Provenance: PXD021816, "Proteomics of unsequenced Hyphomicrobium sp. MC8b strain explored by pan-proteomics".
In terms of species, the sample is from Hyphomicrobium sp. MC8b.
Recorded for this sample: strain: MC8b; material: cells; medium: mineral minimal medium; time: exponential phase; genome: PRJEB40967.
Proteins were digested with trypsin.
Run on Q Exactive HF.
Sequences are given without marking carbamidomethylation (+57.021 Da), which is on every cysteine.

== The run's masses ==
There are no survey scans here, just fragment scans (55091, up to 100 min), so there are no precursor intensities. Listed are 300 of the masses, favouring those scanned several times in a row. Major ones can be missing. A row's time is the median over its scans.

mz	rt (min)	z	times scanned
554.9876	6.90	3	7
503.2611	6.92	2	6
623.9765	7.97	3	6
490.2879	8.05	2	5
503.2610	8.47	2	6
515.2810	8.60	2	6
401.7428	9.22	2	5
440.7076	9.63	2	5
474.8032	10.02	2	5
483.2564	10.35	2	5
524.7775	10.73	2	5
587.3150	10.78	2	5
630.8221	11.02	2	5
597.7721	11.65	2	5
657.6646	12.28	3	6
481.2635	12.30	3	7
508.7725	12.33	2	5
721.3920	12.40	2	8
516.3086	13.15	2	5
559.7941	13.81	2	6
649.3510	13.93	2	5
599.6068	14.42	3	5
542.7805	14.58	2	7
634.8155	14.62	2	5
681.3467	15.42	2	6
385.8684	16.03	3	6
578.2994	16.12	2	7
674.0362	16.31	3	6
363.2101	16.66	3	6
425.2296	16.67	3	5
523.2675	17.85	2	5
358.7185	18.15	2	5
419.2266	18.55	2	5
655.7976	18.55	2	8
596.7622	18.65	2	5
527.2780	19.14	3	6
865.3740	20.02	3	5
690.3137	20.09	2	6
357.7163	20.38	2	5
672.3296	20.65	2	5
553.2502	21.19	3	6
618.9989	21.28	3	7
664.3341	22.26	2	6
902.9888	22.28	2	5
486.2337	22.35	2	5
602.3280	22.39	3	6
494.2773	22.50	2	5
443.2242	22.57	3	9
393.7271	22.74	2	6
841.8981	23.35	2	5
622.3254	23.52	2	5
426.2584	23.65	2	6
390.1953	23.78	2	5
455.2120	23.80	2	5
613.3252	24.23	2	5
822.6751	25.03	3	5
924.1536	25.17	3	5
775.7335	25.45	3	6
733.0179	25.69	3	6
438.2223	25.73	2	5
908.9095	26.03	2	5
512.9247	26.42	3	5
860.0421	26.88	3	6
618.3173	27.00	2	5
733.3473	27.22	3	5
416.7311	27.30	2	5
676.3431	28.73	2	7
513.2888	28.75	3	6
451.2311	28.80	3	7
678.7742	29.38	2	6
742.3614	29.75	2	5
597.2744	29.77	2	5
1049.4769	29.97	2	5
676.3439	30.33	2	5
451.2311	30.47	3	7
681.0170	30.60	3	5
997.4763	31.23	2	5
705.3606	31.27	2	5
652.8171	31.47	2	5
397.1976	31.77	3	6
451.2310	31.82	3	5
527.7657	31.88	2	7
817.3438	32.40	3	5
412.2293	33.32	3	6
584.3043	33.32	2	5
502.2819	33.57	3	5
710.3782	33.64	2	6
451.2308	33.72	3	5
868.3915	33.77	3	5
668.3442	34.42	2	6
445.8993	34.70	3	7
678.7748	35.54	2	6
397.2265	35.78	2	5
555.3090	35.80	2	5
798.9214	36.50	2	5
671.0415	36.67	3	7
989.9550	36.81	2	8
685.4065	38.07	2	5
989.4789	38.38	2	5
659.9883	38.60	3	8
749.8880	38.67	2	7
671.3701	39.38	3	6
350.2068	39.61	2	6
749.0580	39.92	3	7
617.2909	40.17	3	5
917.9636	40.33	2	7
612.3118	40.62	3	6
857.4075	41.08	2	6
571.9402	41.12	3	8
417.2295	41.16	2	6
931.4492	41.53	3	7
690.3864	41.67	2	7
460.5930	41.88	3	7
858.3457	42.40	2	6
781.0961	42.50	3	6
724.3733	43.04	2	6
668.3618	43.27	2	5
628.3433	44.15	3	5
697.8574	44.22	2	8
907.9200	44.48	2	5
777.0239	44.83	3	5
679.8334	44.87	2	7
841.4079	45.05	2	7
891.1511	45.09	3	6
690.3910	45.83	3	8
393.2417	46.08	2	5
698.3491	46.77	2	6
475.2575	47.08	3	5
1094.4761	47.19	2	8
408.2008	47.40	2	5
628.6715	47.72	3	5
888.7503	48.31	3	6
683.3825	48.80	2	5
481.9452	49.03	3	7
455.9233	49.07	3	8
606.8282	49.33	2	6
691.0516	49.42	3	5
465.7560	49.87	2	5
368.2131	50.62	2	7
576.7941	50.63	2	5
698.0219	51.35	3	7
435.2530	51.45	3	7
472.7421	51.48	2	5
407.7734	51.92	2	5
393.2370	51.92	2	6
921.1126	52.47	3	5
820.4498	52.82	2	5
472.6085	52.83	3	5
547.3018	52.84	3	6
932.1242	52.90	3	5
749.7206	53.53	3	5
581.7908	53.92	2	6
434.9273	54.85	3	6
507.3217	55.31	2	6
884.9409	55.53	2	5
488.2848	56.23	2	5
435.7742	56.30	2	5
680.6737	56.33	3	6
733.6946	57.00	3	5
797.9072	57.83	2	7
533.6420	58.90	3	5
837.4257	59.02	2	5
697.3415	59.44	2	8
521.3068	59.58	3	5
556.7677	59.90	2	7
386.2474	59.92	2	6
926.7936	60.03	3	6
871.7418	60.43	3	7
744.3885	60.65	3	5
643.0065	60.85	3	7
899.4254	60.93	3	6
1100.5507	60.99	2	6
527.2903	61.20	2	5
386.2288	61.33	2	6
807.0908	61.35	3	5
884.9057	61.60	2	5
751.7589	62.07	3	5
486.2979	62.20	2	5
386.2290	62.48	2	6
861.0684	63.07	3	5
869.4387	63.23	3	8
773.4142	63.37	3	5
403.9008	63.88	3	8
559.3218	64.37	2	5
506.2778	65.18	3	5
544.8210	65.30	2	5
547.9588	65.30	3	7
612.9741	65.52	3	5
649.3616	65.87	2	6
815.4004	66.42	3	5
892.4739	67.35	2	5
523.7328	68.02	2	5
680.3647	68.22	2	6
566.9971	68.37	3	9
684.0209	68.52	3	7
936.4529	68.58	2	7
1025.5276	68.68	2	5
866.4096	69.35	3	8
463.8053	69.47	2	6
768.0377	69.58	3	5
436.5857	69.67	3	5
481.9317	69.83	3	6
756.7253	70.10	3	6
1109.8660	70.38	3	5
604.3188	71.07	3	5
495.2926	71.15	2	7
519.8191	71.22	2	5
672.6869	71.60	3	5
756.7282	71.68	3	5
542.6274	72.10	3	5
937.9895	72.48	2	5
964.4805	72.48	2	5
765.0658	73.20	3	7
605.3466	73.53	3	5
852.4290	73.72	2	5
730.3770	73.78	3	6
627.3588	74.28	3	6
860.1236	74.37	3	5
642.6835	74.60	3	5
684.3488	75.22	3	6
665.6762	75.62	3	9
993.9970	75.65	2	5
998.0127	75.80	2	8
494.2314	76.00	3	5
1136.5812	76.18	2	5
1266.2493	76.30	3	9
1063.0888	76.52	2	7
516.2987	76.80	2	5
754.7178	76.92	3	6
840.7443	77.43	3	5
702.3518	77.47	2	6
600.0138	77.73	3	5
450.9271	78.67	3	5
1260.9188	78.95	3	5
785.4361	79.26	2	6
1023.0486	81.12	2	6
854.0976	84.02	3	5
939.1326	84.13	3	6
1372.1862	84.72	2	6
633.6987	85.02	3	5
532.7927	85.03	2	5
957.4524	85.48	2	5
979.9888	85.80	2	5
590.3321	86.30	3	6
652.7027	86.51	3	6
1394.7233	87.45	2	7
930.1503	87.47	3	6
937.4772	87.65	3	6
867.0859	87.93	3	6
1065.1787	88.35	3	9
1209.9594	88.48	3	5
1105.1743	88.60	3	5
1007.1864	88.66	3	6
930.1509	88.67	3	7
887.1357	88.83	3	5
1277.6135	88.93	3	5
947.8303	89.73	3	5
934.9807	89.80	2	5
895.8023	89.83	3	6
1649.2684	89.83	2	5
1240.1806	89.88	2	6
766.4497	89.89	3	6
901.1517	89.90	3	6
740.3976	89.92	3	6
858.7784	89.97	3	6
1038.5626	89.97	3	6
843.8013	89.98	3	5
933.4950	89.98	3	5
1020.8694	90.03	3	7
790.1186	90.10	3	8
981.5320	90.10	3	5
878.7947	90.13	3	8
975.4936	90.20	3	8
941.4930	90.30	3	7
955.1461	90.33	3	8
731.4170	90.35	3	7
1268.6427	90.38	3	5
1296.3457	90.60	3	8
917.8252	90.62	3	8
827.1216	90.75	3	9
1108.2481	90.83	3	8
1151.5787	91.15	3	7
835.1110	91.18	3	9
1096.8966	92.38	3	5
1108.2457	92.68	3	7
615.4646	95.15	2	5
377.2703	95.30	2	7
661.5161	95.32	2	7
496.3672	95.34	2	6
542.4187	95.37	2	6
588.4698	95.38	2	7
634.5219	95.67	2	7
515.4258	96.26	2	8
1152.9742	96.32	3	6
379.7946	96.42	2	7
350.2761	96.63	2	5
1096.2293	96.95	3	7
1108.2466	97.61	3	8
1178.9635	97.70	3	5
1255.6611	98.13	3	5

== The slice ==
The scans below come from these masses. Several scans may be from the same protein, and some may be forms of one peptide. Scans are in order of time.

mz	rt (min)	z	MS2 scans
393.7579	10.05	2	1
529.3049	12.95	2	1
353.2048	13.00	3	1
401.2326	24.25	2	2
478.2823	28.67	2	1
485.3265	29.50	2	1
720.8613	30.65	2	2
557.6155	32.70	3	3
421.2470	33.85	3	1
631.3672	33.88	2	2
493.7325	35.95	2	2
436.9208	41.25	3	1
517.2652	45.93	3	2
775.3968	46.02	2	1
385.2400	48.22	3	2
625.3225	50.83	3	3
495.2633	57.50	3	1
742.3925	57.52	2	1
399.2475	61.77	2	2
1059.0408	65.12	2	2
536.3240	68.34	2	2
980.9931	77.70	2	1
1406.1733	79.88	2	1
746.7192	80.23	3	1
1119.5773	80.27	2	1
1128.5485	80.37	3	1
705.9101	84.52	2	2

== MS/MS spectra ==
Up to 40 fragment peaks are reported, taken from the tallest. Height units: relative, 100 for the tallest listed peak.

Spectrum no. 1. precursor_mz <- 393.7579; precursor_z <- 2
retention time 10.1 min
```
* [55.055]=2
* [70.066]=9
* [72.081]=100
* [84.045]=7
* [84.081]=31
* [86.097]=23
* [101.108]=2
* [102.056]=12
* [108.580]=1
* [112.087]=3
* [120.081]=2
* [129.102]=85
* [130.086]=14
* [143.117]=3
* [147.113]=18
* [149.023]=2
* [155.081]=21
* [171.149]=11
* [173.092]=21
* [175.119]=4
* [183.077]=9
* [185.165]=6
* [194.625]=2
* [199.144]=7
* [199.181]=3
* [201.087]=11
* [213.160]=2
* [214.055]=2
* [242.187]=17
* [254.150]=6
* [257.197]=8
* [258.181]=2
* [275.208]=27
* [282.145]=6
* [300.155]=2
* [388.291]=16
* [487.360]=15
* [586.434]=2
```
Annotated peaks: 147.113 y1+ | 275.208 y2+ | 388.291 y3+ | 487.360 y4+ | 586.434 y5+ | 201.087 b2+ | 300.155 b3+ | 129.102 y1-H2O+ | 130.086 y1-NH3+ | 257.197 y2-H2O+ | 258.181 y2-NH3+ | 183.077 b2-H2O+ | 282.145 b3-H2O+ | 102.056 a1+ | 173.092 a2+ | 171.149 VV-CO internal | 185.165 VI-CO internal | 199.144 VV internal | 213.160 VI internal | 242.187 IK internal | 72.081 imm(V) | 84.045 imm(E-H2O) | 84.081 imm(K-NH3) | 86.097 imm(L/I) | 101.108 imm(K)
Hits: {"EAVVIKK": "99%"}

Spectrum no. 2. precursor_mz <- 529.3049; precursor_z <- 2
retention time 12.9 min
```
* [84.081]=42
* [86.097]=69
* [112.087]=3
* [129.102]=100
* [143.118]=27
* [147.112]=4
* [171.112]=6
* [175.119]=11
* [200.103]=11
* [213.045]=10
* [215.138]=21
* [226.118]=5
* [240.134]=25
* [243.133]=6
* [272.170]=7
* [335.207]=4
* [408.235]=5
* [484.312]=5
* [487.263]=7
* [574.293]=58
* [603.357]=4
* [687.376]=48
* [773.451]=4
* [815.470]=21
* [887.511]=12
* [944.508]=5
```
Annotated peaks: 272.170 y2+ | 487.263 y4+ | 574.293 y5+ | 687.376 y6+ | 815.470 y7+ | 408.235 y7++ | 944.508 y8+ | 243.133 b2+ | 484.312 b4+ | 215.138 a2+ | 84.081 imm(K-NH3) | 86.097 imm(L/I) | 112.087 imm(R-NH3)
Hits: {"IEKLSQSRP": "99%"}

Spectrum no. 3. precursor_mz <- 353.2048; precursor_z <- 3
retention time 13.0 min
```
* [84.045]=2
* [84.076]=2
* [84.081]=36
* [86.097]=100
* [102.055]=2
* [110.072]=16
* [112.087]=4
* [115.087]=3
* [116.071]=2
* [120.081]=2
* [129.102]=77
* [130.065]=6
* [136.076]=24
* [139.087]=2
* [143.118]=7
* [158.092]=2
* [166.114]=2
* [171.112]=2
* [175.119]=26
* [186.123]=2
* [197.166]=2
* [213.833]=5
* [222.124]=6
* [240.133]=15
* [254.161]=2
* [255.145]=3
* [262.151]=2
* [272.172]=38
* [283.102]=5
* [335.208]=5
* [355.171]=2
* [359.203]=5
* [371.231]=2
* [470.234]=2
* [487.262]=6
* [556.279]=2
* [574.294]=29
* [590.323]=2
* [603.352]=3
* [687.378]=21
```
The same neutral mass as scan 2, in a different charge state and at about the same time. Shared peaks include that scan's y2+, y4+, y5+ and y6+.
Annotated peaks: 116.071 y1+ | 272.172 y2+ | 359.203 y3+ | 487.262 y4+ | 574.294 y5+ | 687.378 y6+ | 371.231 b3+ | 254.161 y2-H2O+ | 255.145 y2-NH3+ | 470.234 y4-NH3+ | 556.279 y5-H2O+ | 84.045 imm(E-H2O) | 84.081 imm(K-NH3) | 86.097 imm(L/I) | 102.055 imm(E) | 112.087 imm(R-NH3)
Hits: {"IEKLSQSRP": "99%"}

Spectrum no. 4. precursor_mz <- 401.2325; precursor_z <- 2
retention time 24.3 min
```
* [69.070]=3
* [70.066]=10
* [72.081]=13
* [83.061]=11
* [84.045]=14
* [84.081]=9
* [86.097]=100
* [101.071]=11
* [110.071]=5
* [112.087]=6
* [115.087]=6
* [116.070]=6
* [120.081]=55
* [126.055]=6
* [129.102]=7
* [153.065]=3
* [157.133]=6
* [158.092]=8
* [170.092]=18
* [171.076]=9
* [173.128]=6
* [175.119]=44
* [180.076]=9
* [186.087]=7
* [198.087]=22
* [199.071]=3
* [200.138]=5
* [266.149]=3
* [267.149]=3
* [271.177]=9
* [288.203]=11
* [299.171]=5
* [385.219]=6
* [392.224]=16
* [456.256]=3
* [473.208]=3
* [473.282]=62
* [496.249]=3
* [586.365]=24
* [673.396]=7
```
Annotated peaks: 175.119 y1+ | 288.203 y2+ | 473.282 y4+ | 586.365 y5+ | 158.092 y1-NH3+ | 271.177 y2-NH3+ | 456.256 y4-NH3+ | 198.087 b2-H2O+ | 199.071 b2-NH3+ | 496.249 b5-H2O+ | 392.224 precursor-H2O++ | 186.087 NA internal | 299.171 INA internal | 86.097 imm(L/I) | 112.087 imm(R-NH3)
Hits: {"TNINAIR": "80%"}

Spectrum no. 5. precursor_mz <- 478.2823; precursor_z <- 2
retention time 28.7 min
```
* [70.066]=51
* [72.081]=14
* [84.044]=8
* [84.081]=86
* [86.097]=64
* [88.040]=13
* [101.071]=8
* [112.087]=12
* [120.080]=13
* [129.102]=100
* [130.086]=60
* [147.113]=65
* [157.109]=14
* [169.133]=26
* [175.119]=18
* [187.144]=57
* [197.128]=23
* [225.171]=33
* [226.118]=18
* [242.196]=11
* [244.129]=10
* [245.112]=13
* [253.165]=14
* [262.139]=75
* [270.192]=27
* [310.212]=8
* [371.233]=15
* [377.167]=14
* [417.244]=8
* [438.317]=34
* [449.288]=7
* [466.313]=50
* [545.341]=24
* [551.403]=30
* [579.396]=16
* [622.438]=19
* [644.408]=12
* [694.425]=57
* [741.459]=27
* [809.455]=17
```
Annotated peaks: 147.113 y1+ | 262.139 y2+ | 377.167 y3+ | 270.192 b2+ | 466.313 b4+ | 579.396 b5+ | 694.425 b6+ | 809.455 b7+ | 129.102 y1-H2O+ | 130.086 y1-NH3+ | 244.129 y2-H2O+ | 245.112 y2-NH3+ | 253.165 b2-NH3+ | 449.288 b4-NH3+ | 242.196 a2+ | 438.317 a4+ | 551.403 a5+ | 169.133 PV-CO internal | 197.128 PV internal | 310.212 LPV internal | 70.066 imm(P) | 72.081 imm(V) | 84.081 imm(K-NH3) | 86.097 imm(L/I) | 88.040 imm(D) | 112.087 imm(R-NH3)
Hits: {"RLPVIDDK": "99%"}

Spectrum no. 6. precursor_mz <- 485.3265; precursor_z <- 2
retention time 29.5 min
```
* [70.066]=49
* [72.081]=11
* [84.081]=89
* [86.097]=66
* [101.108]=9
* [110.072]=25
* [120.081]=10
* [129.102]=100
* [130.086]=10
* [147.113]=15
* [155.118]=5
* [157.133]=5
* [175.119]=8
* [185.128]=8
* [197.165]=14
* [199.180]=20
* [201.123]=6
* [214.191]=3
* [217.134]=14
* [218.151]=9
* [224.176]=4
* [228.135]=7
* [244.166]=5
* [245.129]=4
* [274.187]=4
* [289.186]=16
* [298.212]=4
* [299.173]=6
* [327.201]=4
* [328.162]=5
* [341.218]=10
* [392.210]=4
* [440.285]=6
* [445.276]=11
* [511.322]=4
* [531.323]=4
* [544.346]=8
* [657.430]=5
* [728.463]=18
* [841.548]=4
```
Annotated peaks: 147.113 y1+ | 218.151 y2+ | 289.186 y3+ | 445.276 y5+ | 544.346 y6+ | 657.430 y7+ | 728.463 y8+ | 841.548 y9+ | 129.102 y1-H2O+ | 130.086 y1-NH3+ | 201.123 y2-NH3+ | 224.176 b2-H2O+ | 101.108 a1+ | 214.191 a2+ | 228.135 GVA internal | 298.212 IAL internal | 299.173 GVAA internal | 327.201 VGVA internal | 341.218 ALVG internal | 72.081 imm(V) | 84.081 imm(K-NH3) | 86.097 imm(L/I)
Hits: {"KIALVGVAAK": "99%"}

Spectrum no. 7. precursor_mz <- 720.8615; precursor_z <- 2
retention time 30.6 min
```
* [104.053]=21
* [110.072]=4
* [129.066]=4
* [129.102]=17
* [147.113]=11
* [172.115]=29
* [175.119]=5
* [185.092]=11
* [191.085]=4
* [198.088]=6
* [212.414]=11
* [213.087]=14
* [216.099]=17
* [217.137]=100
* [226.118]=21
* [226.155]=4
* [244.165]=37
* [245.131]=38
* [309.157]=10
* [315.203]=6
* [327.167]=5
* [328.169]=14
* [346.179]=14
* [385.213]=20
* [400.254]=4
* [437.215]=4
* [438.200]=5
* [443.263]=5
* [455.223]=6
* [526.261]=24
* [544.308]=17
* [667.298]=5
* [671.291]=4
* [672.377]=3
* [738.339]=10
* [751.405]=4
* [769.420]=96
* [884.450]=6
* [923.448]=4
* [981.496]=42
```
Annotated peaks: 147.113 y1+ | 244.165 y2+ | 315.203 y3+ | 443.263 y4+ | 544.308 y5+ | 769.420 y7+ | 385.213 y7++ | 884.450 y8+ | 981.496 y9+ | 245.131 b2+ | 346.179 b3+ | 129.102 y1-H2O+ | 226.155 y2-H2O+ | 751.405 y7-H2O+ | 328.169 b3-H2O+ | 217.137 a2+ | 185.092 PD-CO internal | 198.088 TN-H2O internal | 213.087 PD internal | 216.099 TN internal | 226.118 PQ internal | 309.157 PQT-H2O internal | 327.167 PQT internal | 438.200 PDPQ internal | 455.223 PQTQ internal | 526.261 PQTQA internal | 104.053 imm(M)
Hits: {"MLTNPDPQTQAPK": "99%"}

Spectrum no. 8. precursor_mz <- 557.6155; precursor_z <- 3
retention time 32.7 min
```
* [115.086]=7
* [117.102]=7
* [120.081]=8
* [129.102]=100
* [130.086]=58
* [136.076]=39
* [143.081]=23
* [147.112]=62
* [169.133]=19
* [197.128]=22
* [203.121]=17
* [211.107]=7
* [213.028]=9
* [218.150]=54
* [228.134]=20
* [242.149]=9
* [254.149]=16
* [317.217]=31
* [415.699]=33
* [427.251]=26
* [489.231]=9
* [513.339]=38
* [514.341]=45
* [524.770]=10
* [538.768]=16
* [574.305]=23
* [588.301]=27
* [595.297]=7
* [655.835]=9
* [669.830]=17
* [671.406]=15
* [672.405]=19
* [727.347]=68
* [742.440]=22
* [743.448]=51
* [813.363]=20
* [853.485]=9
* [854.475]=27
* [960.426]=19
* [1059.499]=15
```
Annotated peaks: 147.112 y1+ | 218.150 y2+ | 415.699 b7++ | 489.231 b8++ | 538.768 b9++ | 588.301 b10++ | 669.830 b11++ | 727.347 b12++ | 129.102 y1-H2O+ | 130.086 y1-NH3+ | 813.363 b7-NH3+ | 960.426 b8-NH3+ | 1059.499 b9-NH3+ | 203.121 a2+ | 120.081 imm(F) | 136.076 imm(Y)
Hits: {"MVRGDRDFVVYDAK": "99%"}

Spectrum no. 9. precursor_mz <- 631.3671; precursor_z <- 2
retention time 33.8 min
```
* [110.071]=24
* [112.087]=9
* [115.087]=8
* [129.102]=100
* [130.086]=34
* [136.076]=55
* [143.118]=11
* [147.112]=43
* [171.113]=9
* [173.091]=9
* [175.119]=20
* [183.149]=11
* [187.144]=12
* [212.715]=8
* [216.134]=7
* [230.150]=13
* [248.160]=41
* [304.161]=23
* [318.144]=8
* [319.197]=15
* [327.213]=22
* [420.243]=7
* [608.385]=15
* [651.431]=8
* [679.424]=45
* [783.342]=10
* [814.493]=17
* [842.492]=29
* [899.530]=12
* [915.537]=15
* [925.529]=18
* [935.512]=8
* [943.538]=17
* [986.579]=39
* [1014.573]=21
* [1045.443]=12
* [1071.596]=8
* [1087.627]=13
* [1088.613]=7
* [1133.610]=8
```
Annotated peaks: 147.112 y1+ | 248.160 y2+ | 319.197 y3+ | 420.243 y4+ | 935.512 y9+ | 171.113 b2+ | 327.213 b3+ | 608.385 b6+ | 679.424 b7+ | 842.492 b8+ | 943.538 b9+ | 1014.573 b10+ | 129.102 y1-H2O+ | 130.086 y1-NH3+ | 230.150 y2-H2O+ | 925.529 b9-H2O+ | 143.118 a2+ | 651.431 a7+ | 814.493 a8+ | 915.537 a9+ | 986.579 a10+ | 173.091 TA internal | 112.087 imm(R-NH3) | 136.076 imm(Y)
Hits: {"GLRPLAAYTATK": "99%"}

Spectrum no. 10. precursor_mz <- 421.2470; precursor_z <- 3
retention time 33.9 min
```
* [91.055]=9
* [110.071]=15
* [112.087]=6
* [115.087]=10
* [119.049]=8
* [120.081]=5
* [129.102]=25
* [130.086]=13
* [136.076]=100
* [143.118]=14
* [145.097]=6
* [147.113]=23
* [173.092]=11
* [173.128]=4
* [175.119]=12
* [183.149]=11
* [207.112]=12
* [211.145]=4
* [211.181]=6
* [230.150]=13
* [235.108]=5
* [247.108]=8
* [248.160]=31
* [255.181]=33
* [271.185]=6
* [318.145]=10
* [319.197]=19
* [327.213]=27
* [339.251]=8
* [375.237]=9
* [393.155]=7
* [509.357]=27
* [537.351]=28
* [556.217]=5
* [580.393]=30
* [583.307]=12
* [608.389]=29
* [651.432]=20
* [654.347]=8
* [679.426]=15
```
The same neutral mass as scan 9, in a different charge state and at about the same time. The peaks in common include scan 9's b3+, b6+, b7+, y1+, y2+ and y3+.
Annotated peaks: 147.113 y1+ | 248.160 y2+ | 319.197 y3+ | 583.307 y5+ | 654.347 y6+ | 327.213 b3+ | 537.351 b5+ | 608.389 b6+ | 679.426 b7+ | 129.102 y1-H2O+ | 130.086 y1-NH3+ | 230.150 y2-H2O+ | 143.118 a2+ | 509.357 a5+ | 580.393 a6+ | 651.432 a7+ | 145.097 TA-CO internal | 173.092 TA internal | 183.149 PL-CO internal | 207.112 AY-CO internal | 211.145 PL internal | 235.108 AY internal | 112.087 imm(R-NH3) | 136.076 imm(Y)
Hits: {"GLRPLAAYTATK": "99%"}

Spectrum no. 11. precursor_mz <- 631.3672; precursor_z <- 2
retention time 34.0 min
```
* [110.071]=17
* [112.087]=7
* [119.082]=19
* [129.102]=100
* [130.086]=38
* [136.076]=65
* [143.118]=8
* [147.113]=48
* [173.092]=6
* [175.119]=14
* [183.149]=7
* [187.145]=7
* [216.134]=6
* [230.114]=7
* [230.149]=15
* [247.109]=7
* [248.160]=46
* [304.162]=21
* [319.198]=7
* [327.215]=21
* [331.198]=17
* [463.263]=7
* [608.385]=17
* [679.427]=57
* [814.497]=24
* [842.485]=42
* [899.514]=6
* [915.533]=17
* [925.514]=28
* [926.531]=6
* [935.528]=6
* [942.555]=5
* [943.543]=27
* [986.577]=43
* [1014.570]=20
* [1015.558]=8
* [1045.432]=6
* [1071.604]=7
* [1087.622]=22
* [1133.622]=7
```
The same precursor as scan 9 and at about the same time. Shared peaks include scan 9's b7+, b8+, b9+, b10+, y1+, y2+, y3+ and y9+.
Annotated peaks: 147.113 y1+ | 248.160 y2+ | 319.198 y3+ | 935.528 y9+ | 327.215 b3+ | 608.385 b6+ | 679.427 b7+ | 842.485 b8+ | 943.543 b9+ | 1014.570 b10+ | 129.102 y1-H2O+ | 130.086 y1-NH3+ | 230.149 y2-H2O+ | 925.514 b9-H2O+ | 463.263 b9-H2O++ | 143.118 a2+ | 814.497 a8+ | 986.577 a10+ | 173.092 TA internal | 112.087 imm(R-NH3) | 136.076 imm(Y)
Hits: {"GLRPLAAYTATK": "99%"}

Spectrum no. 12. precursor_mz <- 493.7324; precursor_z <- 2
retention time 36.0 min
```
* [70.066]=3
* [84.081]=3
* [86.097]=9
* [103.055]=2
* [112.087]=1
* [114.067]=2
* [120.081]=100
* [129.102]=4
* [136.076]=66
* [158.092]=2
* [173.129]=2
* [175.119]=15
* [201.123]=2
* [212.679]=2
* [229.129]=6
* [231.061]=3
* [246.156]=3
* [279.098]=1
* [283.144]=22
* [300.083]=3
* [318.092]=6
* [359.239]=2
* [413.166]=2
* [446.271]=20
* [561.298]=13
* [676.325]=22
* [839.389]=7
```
Annotated peaks: 175.119 y1+ | 246.156 y2+ | 359.239 y3+ | 446.271 y4+ | 561.298 y5+ | 676.325 y6+ | 839.389 y7+ | 158.092 y1-NH3+ | 229.129 y2-NH3+ | 283.144 a2+ | 173.129 SI-CO internal | 201.123 SI internal | 231.061 DD internal | 279.098 YD internal | 300.083 DDS-H2O internal | 318.092 DDS internal | 86.097 imm(L/I) | 112.087 imm(R-NH3) | 120.081 imm(F) | 136.076 imm(Y)
Hits: {"FYDDSIAR": "99%"}

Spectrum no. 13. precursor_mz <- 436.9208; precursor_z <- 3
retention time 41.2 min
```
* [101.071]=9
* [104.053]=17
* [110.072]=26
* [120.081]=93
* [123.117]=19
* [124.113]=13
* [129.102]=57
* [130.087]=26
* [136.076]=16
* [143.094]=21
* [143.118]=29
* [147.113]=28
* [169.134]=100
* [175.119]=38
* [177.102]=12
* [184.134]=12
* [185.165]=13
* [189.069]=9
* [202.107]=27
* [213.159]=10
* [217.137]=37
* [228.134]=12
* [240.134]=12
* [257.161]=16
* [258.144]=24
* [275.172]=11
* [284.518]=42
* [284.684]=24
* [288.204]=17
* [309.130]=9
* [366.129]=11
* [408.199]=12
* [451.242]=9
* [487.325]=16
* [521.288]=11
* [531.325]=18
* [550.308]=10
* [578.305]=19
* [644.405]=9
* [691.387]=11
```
Annotated peaks: 147.113 y1+ | 275.172 y2+ | 487.325 y4+ | 129.102 y1-H2O+ | 130.087 y1-NH3+ | 257.161 y2-H2O+ | 258.144 y2-NH3+ | 217.137 a2+ | 309.130 NGH internal | 408.199 NGHV internal | 101.071 imm(Q) | 104.053 imm(M) | 110.072 imm(H)
Hits: {"IMGLNGHVIVQK": "85%"}

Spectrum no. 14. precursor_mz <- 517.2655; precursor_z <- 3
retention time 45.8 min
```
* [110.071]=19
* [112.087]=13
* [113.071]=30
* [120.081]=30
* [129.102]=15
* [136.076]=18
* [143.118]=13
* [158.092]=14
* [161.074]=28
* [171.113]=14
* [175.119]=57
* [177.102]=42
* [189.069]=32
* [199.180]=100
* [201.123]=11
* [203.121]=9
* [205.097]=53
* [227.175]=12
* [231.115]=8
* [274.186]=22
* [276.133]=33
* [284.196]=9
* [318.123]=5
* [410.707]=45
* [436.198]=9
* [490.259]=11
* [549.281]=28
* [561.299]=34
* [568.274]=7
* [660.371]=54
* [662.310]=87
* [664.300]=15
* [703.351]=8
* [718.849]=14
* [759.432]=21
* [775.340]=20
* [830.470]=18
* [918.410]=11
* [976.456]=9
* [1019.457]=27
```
Annotated peaks: 175.119 y1+ | 436.198 y3+ | 549.281 y4+ | 664.300 y5+ | 410.707 y6++ | 568.274 y9++ | 662.310 y11++ | 718.849 y12++ | 227.175 b2+ | 284.196 b3+ | 158.092 y1-NH3+ | 318.123 y2-NH3+ | 918.410 y7-NH3+ | 1019.457 y8-NH3+ | 199.180 a2+ | 143.118 IG-CO internal | 161.074 GM-CO internal | 171.113 IG internal | 189.069 GM internal | 201.123 VT internal | 203.121 MV-CO internal | 231.115 MV internal | 112.087 imm(R-NH3)
Hits: {"LIGMVTDRDITCR": "99%"}

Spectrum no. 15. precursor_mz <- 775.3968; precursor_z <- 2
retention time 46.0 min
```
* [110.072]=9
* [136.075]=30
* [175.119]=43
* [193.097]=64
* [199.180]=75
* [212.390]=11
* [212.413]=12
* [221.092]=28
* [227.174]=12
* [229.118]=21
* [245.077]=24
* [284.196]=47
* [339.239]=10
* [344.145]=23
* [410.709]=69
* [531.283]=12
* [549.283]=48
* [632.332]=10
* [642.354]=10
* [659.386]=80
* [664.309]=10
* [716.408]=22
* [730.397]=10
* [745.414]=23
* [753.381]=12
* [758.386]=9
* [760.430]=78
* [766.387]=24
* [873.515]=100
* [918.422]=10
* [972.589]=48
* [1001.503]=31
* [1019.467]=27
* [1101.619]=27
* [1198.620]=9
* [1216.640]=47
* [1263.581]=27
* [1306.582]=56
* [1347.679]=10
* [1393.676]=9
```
The same neutral mass as scan 14, in a different charge state and at about the same time. The peaks in common include scan 14's b2+, b3+, y1+, y4+, y5+ and y6++.
Annotated peaks: 175.119 y1+ | 549.283 y4+ | 664.309 y5+ | 410.709 y6++ | 227.174 b2+ | 284.196 b3+ | 1001.503 b9+ | 1019.467 y8-NH3+ | 1306.582 y11-NH3+ | 1198.620 b11-NH3+ | 199.180 a2+ | 766.387 precursor-H2O++
Hits: {"LIGMVTDRDITCR": "99%"}
Probably co-isolated: GYIDEVITPSATRK (2+), giving 221.092 b2+ | 659.386 y6+ | 760.430 y7+ | 873.515 y8+ | 972.589 y9+ | 1101.619 y10+

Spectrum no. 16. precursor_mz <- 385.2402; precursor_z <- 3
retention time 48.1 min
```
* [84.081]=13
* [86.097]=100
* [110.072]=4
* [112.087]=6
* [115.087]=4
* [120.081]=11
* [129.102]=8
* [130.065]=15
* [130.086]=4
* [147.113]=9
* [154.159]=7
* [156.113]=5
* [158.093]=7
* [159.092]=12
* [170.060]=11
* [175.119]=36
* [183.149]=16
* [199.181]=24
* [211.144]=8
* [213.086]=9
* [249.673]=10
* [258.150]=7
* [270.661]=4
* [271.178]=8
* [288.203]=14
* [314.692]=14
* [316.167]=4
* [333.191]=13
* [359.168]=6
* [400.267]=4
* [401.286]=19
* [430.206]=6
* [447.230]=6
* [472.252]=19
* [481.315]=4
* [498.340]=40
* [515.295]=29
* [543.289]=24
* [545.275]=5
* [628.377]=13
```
Annotated peaks: 175.119 y1+ | 288.203 y2+ | 401.286 y3+ | 498.340 y4+ | 249.673 y4++ | 472.252 b4+ | 543.289 b5+ | 158.093 y1-NH3+ | 271.178 y2-NH3+ | 481.315 y4-NH3+ | 515.295 a5+ | 183.149 LP-CO internal | 211.144 LP internal | 359.168 SRD internal | 430.206 SRDA internal | 86.097 imm(L/I) | 112.087 imm(R-NH3)
Hits: {"LSRDALPLLR": "99%"}

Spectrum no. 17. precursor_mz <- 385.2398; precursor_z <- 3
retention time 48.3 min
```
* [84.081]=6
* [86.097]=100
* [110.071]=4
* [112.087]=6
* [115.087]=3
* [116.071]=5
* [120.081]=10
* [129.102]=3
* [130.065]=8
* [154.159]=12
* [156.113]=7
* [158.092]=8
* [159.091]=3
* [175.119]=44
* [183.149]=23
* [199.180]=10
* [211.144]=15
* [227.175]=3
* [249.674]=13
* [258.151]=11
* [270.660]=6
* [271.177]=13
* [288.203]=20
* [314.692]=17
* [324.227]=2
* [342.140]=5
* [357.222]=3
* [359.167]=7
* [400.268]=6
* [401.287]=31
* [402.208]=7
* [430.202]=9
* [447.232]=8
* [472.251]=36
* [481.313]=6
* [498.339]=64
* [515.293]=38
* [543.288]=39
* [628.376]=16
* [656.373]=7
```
Same precursor as scan 16 and at about the same time. The peaks in common include scan 16's b4+, b5+, y1+, y2+, y3+, y4+ and y4++.
Annotated peaks: 175.119 y1+ | 288.203 y2+ | 401.287 y3+ | 498.339 y4+ | 249.674 y4++ | 357.222 b3+ | 472.251 b4+ | 543.288 b5+ | 656.373 b6+ | 158.092 y1-NH3+ | 271.177 y2-NH3+ | 481.313 y4-NH3+ | 515.293 a5+ | 628.376 a6+ | 183.149 LP-CO internal | 199.180 LL-CO internal | 211.144 LP internal | 227.175 LL internal | 324.227 LPL internal | 359.167 SRD internal | 430.202 SRDA internal | 86.097 imm(L/I) | 112.087 imm(R-NH3)
Hits: {"LSRDALPLLR": "99%"}

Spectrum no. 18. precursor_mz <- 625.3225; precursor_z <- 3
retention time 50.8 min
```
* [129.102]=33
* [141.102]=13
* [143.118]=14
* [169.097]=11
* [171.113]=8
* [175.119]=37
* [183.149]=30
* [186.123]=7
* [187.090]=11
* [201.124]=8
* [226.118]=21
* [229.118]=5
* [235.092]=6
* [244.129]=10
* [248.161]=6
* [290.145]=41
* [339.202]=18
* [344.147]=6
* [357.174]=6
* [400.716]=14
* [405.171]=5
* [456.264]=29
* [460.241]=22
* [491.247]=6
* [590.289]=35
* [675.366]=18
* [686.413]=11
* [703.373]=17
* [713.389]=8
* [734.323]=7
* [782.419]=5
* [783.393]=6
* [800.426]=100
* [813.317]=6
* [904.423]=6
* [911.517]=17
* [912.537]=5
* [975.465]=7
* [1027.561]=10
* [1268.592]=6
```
Annotated peaks: 175.119 y1+ | 290.145 y2+ | 405.171 y3+ | 590.289 y5+ | 1027.561 y10+ | 734.323 b6+ | 904.423 b8+ | 975.465 b9+ | 187.090 b3-H2O++ | 235.092 a2+ | 339.202 GALP internal | 344.147 DLD internal | 357.174 DIGA internal
Hits: {"MMKDLDIGALPVGKDDR": "99%"}

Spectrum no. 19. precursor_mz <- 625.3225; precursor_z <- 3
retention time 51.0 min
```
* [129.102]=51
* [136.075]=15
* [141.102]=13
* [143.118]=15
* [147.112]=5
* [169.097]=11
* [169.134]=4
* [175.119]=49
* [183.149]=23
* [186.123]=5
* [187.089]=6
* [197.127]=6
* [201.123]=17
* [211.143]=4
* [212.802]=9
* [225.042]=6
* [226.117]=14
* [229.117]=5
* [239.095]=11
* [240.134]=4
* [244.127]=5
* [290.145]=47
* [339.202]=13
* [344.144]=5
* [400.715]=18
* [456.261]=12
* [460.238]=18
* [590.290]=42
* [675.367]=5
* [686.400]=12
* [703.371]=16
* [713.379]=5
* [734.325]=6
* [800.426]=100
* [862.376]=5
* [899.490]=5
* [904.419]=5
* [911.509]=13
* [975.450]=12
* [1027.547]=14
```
The same precursor as scan 18 and at about the same time. Recurring here: that scan's b6+, b8+, b9+, y1+, y2+, y5+ and y10+.
Annotated peaks: 175.119 y1+ | 290.145 y2+ | 590.290 y5+ | 899.490 y8+ | 1027.547 y10+ | 734.325 b6+ | 904.419 b8+ | 975.450 b9+ | 187.089 b3-H2O++ | 339.202 GALP internal | 344.144 DLD internal
Hits: {"MMKDLDIGALPVGKDDR": "90%"}

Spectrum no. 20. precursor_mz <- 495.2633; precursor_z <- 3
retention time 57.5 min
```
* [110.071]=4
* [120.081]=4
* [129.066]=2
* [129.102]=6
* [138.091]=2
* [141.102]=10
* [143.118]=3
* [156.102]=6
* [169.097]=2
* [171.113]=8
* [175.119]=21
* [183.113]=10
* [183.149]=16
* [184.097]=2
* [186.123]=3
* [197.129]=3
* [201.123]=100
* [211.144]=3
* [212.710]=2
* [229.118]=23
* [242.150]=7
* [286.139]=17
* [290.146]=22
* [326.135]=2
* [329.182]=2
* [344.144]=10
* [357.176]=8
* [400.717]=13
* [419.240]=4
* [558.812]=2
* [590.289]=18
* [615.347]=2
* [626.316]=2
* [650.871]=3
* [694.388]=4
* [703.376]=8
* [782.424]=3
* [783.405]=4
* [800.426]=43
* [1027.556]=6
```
Against scan 18, this peptide measures about 390.18 Da lighter. Shared peaks include that scan's y1+, y2+, y5+ and y10+. Moved by the same mass: that scan's b6+ to 344.144 (b3+ here).
Annotated peaks: 175.119 y1+ | 290.146 y2+ | 590.289 y5+ | 1027.556 y10+ | 229.118 b2+ | 344.144 b3+ | 326.135 b3-H2O+ | 201.123 a2+ | 129.066 GA internal | 143.118 IG-CO internal | 171.113 IG internal | 183.149 LP-CO internal | 186.123 GK internal | 197.129 PV internal | 211.144 LP internal | 242.150 IGA internal | 286.139 DIG internal | 357.176 DIGA internal
Hits: {"DLDIGALPVGKDDR": "90%"}

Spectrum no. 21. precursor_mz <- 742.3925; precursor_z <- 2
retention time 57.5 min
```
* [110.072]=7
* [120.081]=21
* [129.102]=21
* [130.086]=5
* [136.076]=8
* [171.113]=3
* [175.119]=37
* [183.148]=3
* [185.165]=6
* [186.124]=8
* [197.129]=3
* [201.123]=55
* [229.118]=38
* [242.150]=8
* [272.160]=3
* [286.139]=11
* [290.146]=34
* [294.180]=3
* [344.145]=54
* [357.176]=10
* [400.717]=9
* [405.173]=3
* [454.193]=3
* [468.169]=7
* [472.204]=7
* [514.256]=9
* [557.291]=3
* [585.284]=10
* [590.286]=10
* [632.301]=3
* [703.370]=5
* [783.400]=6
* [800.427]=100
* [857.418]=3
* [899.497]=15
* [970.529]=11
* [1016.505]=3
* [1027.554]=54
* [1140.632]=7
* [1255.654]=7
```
Same neutral mass as scan 20, at another charge and at about the same time. The peaks in common include that scan's b2+, b3+, y1+, y2+, y5+ and y10+.
Annotated peaks: 175.119 y1+ | 290.146 y2+ | 405.173 y3+ | 590.286 y5+ | 899.497 y8+ | 970.529 y9+ | 1027.554 y10+ | 1140.632 y11+ | 1255.654 y12+ | 229.118 b2+ | 344.145 b3+ | 514.256 b5+ | 585.284 b6+ | 201.123 a2+ | 557.291 a6+ | 171.113 IG internal | 186.124 GK internal | 197.129 PV internal | 242.150 IGA internal | 286.139 DIG internal | 357.176 DIGA internal
Hits: {"DLDIGALPVGKDDR": "99%"}

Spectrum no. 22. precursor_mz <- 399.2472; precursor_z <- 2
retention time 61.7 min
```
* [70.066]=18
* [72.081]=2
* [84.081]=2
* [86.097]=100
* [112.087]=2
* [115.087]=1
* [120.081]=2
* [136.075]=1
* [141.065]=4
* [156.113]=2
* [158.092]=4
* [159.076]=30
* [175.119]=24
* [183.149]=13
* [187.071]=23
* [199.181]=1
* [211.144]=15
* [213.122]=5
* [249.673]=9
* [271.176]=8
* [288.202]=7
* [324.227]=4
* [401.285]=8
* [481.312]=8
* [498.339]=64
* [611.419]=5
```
Relative to scan 17, the neutral mass is about 356.22 Da lighter. Shared peaks include scan 17's y1+, y2+, y3+, y4+ and y4++. Shifted by that mass: that scan's b5+ to 187.071 (b2+ here).
Annotated peaks: 175.119 y1+ | 288.202 y2+ | 401.285 y3+ | 498.339 y4+ | 249.673 y4++ | 611.419 y5+ | 187.071 b2+ | 158.092 y1-NH3+ | 271.176 y2-NH3+ | 481.312 y4-NH3+ | 159.076 a2+ | 183.149 LP-CO internal | 211.144 LP internal | 324.227 LPL internal | 70.066 imm(P) | 86.097 imm(L/I) | 112.087 imm(R-NH3)
Hits: {"DALPLLR": "99%"}

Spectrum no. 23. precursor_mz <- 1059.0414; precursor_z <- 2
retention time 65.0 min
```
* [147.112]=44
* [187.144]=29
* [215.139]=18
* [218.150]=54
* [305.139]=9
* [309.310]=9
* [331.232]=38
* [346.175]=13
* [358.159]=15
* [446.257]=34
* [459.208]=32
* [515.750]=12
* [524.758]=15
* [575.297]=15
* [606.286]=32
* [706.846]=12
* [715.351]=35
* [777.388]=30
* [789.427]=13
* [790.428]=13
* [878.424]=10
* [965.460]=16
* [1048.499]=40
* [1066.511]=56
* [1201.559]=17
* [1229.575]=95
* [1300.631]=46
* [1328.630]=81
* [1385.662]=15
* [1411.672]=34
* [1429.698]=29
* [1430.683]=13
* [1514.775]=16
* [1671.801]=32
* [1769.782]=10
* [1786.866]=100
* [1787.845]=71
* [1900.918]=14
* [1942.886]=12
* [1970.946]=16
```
Annotated peaks: 147.112 y1+ | 218.150 y2+ | 331.232 y3+ | 446.257 y4+ | 575.297 y5+ | 789.427 y7+ | 777.388 b6+ | 878.424 b7+ | 965.460 b8+ | 1066.511 b9+ | 1229.575 b10+ | 1328.630 b11+ | 1429.698 b12+ | 715.351 b12++ | 1671.801 b14+ | 1786.866 b15+ | 1970.946 b17+ | 1048.499 b9-H2O+ | 524.758 b9-H2O++ | 606.286 b10-H2O++ | 1411.672 b12-H2O+ | 706.846 b12-NH3++ | 1769.782 b15-NH3+ | 187.144 TL-CO internal | 215.139 TL internal | 358.159 LED internal | 459.208 TLED internal
Hits: {"RLYNTETSTYVTLEDLAK": "99%"}

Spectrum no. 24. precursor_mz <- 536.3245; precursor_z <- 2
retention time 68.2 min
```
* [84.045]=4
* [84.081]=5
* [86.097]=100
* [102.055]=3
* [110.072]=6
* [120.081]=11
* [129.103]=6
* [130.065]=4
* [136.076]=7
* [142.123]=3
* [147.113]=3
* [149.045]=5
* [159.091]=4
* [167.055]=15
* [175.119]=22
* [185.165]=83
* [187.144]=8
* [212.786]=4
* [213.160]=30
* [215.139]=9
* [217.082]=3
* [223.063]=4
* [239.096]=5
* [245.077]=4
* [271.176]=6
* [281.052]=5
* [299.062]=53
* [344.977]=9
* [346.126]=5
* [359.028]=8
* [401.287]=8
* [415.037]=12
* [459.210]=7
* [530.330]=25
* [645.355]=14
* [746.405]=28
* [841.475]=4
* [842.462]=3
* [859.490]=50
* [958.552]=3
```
Annotated peaks: 175.119 y1+ | 401.287 y3+ | 530.330 y4+ | 645.355 y5+ | 746.405 y6+ | 859.490 y7+ | 958.552 y8+ | 213.160 b2+ | 271.176 y2-NH3+ | 841.475 y7-H2O+ | 842.462 y7-NH3+ | 185.165 a2+ | 187.144 LT-CO internal | 215.139 LT internal | 217.082 TD internal | 245.077 DE internal | 346.126 TDE internal | 459.210 LTDE internal | 84.045 imm(E-H2O) | 86.097 imm(L/I) | 102.055 imm(E)
Hits: {"LVLTDELIR": "99%"}

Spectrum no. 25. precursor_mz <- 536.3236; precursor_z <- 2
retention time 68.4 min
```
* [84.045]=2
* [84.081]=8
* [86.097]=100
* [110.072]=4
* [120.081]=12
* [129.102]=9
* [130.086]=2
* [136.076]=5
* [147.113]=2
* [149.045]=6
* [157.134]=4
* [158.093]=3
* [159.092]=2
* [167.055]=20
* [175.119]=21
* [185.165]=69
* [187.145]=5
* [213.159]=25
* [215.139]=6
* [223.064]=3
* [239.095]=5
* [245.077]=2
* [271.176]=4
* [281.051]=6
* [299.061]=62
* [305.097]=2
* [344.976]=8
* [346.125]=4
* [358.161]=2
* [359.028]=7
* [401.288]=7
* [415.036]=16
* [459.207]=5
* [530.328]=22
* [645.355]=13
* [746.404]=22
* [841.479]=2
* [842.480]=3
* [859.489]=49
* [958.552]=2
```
Same precursor as scan 24 and at about the same time. The peaks in common include that scan's b2+, y1+, y3+, y4+, y5+, y6+, y7+ and y8+.
Annotated peaks: 175.119 y1+ | 401.288 y3+ | 530.328 y4+ | 645.355 y5+ | 746.404 y6+ | 859.489 y7+ | 958.552 y8+ | 213.159 b2+ | 158.093 y1-NH3+ | 271.176 y2-NH3+ | 841.479 y7-H2O+ | 185.165 a2+ | 187.145 LT-CO internal | 215.139 LT internal | 245.077 DE internal | 346.125 TDE internal | 358.161 DEL internal | 459.207 LTDE internal | 84.045 imm(E-H2O) | 86.097 imm(L/I)
Hits: {"LVLTDELIR": "99%"}

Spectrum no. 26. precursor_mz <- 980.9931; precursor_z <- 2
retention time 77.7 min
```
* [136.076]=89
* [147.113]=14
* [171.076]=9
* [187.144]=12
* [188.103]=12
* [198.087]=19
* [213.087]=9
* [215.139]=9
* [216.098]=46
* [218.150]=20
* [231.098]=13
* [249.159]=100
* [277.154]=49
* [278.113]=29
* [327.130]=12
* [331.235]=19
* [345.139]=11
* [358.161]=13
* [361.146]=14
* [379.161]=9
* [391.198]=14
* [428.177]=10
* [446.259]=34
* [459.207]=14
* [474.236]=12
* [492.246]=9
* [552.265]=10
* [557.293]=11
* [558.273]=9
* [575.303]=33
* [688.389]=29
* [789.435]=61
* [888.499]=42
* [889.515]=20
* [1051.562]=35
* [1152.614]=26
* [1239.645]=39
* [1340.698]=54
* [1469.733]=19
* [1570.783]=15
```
Compared with scan 23, the neutral mass is about 156.10 Da lighter. The peaks in common include that scan's y1+, y2+, y3+, y4+, y5+ and y7+.
Annotated peaks: 147.113 y1+ | 218.150 y2+ | 331.235 y3+ | 446.259 y4+ | 575.303 y5+ | 688.389 y6+ | 789.435 y7+ | 888.499 y8+ | 1051.562 y9+ | 1152.614 y10+ | 1239.645 y11+ | 1340.698 y12+ | 1469.733 y13+ | 1570.783 y14+ | 277.154 b2+ | 391.198 b3+ | 492.246 b4+ | 557.293 y5-H2O+ | 558.273 y5-NH3+ | 474.236 b4-H2O+ | 249.159 a2+ | 187.144 TL-CO internal | 188.103 NT-CO internal | 198.087 NT-H2O internal | 213.087 TE-H2O internal | 215.139 TL internal | 216.098 NT internal | 231.098 TE internal | 278.113 YN internal | 327.130 NTE-H2O internal | 345.139 NTE internal | 358.161 LED internal | 379.161 YNT internal | 459.207 TLED internal | 136.076 imm(Y)
Hits: {"LYNTETSTYVTLEDLAK": "99%"}

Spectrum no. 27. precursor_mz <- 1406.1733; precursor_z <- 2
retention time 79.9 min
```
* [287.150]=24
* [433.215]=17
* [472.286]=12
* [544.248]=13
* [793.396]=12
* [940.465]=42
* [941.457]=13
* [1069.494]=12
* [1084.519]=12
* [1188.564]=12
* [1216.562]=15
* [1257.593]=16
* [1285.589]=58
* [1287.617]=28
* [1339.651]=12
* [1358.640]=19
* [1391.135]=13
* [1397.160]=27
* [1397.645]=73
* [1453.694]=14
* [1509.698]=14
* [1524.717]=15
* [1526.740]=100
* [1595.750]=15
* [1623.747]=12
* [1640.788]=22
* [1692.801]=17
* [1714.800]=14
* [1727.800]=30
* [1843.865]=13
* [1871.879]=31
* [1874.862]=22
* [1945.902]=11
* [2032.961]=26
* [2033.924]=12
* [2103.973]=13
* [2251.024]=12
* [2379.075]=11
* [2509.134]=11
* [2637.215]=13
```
Annotated peaks: 793.396 y6+ | 940.465 y7+ | 1069.494 y8+ | 1216.562 y9+ | 1287.617 y10+ | 1358.640 y11+ | 1526.740 y13+ | 1640.788 y14+ | 1727.800 y15+ | 1874.862 y16+ | 1945.902 y17+ | 2032.961 y18+ | 2103.973 y19+ | 2251.024 y20+ | 2379.075 y21+ | 433.215 b3+ | 1084.519 b9+ | 1285.589 b11+ | 1453.694 b13+ | 1524.717 b14+ | 1595.750 b15+ | 1871.879 b17+ | 2637.215 b23+ | 1509.698 y13-NH3+ | 1623.747 y14-NH3+ | 287.150 b2-NH3+ | 544.248 b4-NH3+ | 1257.593 a11+ | 1843.865 a17+ | 1397.160 precursor-H2O++ | 1397.645 precursor-NH3++
Hits: {"FREQFASAFSNPAAAFEFYQQQAR": "99%"}

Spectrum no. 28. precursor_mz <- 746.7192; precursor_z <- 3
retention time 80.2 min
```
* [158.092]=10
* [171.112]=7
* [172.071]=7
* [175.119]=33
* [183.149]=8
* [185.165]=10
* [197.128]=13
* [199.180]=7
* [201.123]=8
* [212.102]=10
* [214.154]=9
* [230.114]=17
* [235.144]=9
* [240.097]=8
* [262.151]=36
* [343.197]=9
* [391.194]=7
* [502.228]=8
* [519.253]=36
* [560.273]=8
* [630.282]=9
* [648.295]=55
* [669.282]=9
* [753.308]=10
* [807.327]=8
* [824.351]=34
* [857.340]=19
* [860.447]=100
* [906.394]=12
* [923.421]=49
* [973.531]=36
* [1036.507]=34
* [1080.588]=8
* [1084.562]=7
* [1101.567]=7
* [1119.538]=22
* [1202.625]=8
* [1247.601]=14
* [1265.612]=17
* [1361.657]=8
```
Annotated peaks: 175.119 y1+ | 262.151 y2+ | 391.194 y3+ | 519.253 y4+ | 648.295 y5+ | 860.447 y7+ | 973.531 y8+ | 172.071 b2+ | 753.308 b7+ | 824.351 b8+ | 923.421 b9+ | 1036.507 b10+ | 1265.612 b12+ | 158.092 y1-NH3+ | 502.228 y4-NH3+ | 630.282 y5-H2O+ | 1084.562 y9-NH3+ | 807.327 b8-NH3+ | 906.394 b9-NH3+ | 1119.538 b11-H2O+ | 560.273 b11-H2O++ | 1247.601 b12-H2O+ | 1361.657 b13-NH3+ | 171.112 AV internal | 212.102 TQ-H2O internal | 230.114 TQ internal | 343.197 LTQ internal
Hits: {"NGDDLTHAVLTQIIVEQESR": "99%"}

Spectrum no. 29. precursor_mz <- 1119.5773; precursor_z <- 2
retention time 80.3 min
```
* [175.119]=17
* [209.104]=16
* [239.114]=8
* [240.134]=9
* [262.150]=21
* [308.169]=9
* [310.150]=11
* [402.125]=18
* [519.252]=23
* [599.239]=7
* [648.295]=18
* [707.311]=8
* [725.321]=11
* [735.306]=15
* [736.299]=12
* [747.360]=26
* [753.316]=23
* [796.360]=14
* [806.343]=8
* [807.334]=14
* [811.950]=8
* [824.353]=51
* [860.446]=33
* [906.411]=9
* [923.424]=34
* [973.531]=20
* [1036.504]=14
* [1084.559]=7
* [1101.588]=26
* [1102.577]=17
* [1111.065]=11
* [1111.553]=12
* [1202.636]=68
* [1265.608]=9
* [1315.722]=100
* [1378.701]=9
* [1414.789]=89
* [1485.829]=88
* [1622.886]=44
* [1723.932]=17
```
Same neutral mass as scan 28, in a different charge state and at about the same time. The peaks in common include scan 28's b10+, b12+, y1+, y2+, y4+, y5+, y7+ and y8+.
Annotated peaks: 175.119 y1+ | 262.150 y2+ | 519.252 y4+ | 648.295 y5+ | 747.360 y6+ | 860.446 y7+ | 973.531 y8+ | 1101.588 y9+ | 1202.636 y10+ | 1315.722 y11+ | 1414.789 y12+ | 1485.829 y13+ | 1622.886 y14+ | 811.950 y14++ | 1723.932 y15+ | 402.125 b4+ | 753.316 b7+ | 824.353 b8+ | 923.424 b9+ | 1036.504 b10+ | 1265.608 b12+ | 1378.701 b13+ | 1084.559 y9-NH3+ | 735.306 b7-H2O+ | 806.343 b8-H2O+ | 807.334 b8-NH3+ | 725.321 a7+ | 796.360 a8+ | 1111.065 precursor-NH3++ | 209.104 HA internal | 239.114 TH internal | 308.169 HAV internal | 310.150 THA internal
Hits: {"NGDDLTHAVLTQIIVEQESR": "99%"}

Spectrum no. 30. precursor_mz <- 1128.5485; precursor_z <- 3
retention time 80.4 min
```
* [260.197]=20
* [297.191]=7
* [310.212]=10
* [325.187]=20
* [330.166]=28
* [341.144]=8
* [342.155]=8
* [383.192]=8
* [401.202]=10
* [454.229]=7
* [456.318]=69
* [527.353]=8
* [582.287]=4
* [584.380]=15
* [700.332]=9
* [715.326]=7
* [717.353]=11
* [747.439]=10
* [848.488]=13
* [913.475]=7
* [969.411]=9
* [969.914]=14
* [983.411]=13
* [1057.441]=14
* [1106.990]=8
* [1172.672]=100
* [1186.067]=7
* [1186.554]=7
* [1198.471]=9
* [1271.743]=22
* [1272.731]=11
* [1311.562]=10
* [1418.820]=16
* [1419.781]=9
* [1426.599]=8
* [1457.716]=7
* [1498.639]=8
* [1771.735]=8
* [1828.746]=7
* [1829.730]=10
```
Annotated peaks: -
Hits: unidentified

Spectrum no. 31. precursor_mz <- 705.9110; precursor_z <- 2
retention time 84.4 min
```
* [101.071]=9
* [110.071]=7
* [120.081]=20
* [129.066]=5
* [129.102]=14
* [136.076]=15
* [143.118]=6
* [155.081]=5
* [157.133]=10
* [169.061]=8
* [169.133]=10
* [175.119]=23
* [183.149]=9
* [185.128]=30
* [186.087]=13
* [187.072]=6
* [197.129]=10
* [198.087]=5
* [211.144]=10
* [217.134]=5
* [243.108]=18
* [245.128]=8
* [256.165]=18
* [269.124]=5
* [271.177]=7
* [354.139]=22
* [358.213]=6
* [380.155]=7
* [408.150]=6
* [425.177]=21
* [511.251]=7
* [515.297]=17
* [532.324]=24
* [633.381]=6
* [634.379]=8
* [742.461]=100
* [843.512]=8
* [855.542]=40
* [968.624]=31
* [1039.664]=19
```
Annotated peaks: 175.119 y1+ | 532.324 y4+ | 742.461 y6+ | 855.542 y7+ | 968.624 y8+ | 1039.664 y9+ | 187.072 b2+ | 271.177 y2-NH3+ | 515.297 y4-NH3+ | 169.061 b2-H2O+ | 354.139 b4-H2O+ | 425.177 b5-H2O+ | 157.133 AL-CO internal | 183.149 LP-CO internal | 185.128 AL internal | 186.087 GQ internal | 211.144 LP internal | 217.134 PF-CO internal | 243.108 GGQ internal | 245.128 PF internal | 358.213 IPF internal | 101.071 imm(Q) | 120.081 imm(F)
Hits: {"EGGQALLPIPFLR": "99%"}

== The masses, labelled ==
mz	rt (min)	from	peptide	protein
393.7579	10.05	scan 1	EAVVIKK	Polyhydroxyalkanoate synthesis repressor PhaR (A0A1I7NQ15)
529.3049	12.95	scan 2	IEKLSQSRP	Polyhydroxyalkanoate synthesis repressor PhaR (A0A1I7NQ15)
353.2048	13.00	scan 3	IEKLSQSRP	Polyhydroxyalkanoate synthesis repressor PhaR (A0A1I7NQ15)
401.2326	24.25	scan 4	TNINAIR (uncertain)	rpe, if the peptide is right
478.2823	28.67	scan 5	RLPVIDDK	CBS domain-containing protein (N0B0B0)
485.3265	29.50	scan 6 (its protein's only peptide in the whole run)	KIALVGVAAK	Putative zinc binding domain-containing protein (A0A1I7NJ39) (rests on one peptide)
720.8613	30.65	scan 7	MLTNPDPQTQAPK	Polyhydroxyalkanoate synthesis repressor PhaR (A0A1I7NQ15)
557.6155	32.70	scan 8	MVRGDRDFVVYDAK	Polyhydroxyalkanoate synthesis repressor PhaR (A0A1I7NQ15)
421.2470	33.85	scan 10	GLRPLAAYTATK	Short-chain dehydrogenase/reductase SDR (N0BBI3)
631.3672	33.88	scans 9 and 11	GLRPLAAYTATK	Short-chain dehydrogenase/reductase SDR (N0BBI3)
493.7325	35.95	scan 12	FYDDSIAR	Polyhydroxyalkanoate synthesis repressor PhaR (A0A1I7NQ15)
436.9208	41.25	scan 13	IMGLNGHVIVQK	Lipoprotein-releasing system permease protein (A0A1I7NG13)
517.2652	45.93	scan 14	LIGMVTDRDITCR	CBS domain-containing protein (N0B0B0)
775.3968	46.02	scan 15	LIGMVTDRDITCR	CBS domain-containing protein (N0B0B0)
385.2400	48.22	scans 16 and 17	LSRDALPLLR	Short-chain dehydrogenase/reductase SDR (N0BBI3)
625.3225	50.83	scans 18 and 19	MMKDLDIGALPVGKDDR	CBS domain-containing protein (N0B0B0)
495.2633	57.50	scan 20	DLDIGALPVGKDDR	CBS domain-containing protein (N0B0B0)
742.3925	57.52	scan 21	DLDIGALPVGKDDR	CBS domain-containing protein (N0B0B0)
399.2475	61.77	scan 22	DALPLLR	Short-chain dehydrogenase/reductase SDR (N0BBI3)
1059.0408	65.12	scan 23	RLYNTETSTYVTLEDLAK	Polyhydroxyalkanoate synthesis repressor PhaR (A0A1I7NQ15)
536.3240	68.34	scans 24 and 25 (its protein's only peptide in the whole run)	LVLTDELIR	rimP (rests on one peptide)
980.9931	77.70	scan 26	LYNTETSTYVTLEDLAK	Polyhydroxyalkanoate synthesis repressor PhaR (A0A1I7NQ15)
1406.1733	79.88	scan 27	FREQFASAFSNPAAAFEFYQQQAR	a variant or close relative of Polyhydroxyalkanoate synthesis repressor PhaR (A0A1I7NQ15)
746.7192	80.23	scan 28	NGDDLTHAVLTQIIVEQESR	Polyhydroxyalkanoate synthesis repressor PhaR (A0A1I7NQ15)
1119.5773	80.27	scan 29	NGDDLTHAVLTQIIVEQESR	Polyhydroxyalkanoate synthesis repressor PhaR (A0A1I7NQ15)
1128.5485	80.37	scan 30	no label	-
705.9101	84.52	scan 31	EGGQALLPIPFLR	Polyhydroxyalkanoate synthesis repressor PhaR (A0A1I7NQ15)

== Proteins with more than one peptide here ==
- Scans 1, 2, 3, 7, 8, 12, 23, 26, 27, 28, 29 and 31: 10 peptides of Polyhydroxyalkanoate synthesis repressor PhaR (SAMN04488557_2763, A0A1I7NQ15, Hyphomicrobium facile) or of its close relatives.
- Scans 5, 14, 15, 18, 19, 20 and 21: 4 peptides of CBS domain-containing protein (HYPDE_23258, N0B0B0, Hyphomicrobium denitrificans). These scans cover residues 26-55 and 99-106 of its 139 residues.
- Scans 9, 10, 11, 16, 17 and 22: 3 peptides of Short-chain dehydrogenase/reductase SDR (HYPDE_31058, N0BBI3, Hyphomicrobium denitrificans). These scans cover residues 121-130 and 148-159 of its 251 residues.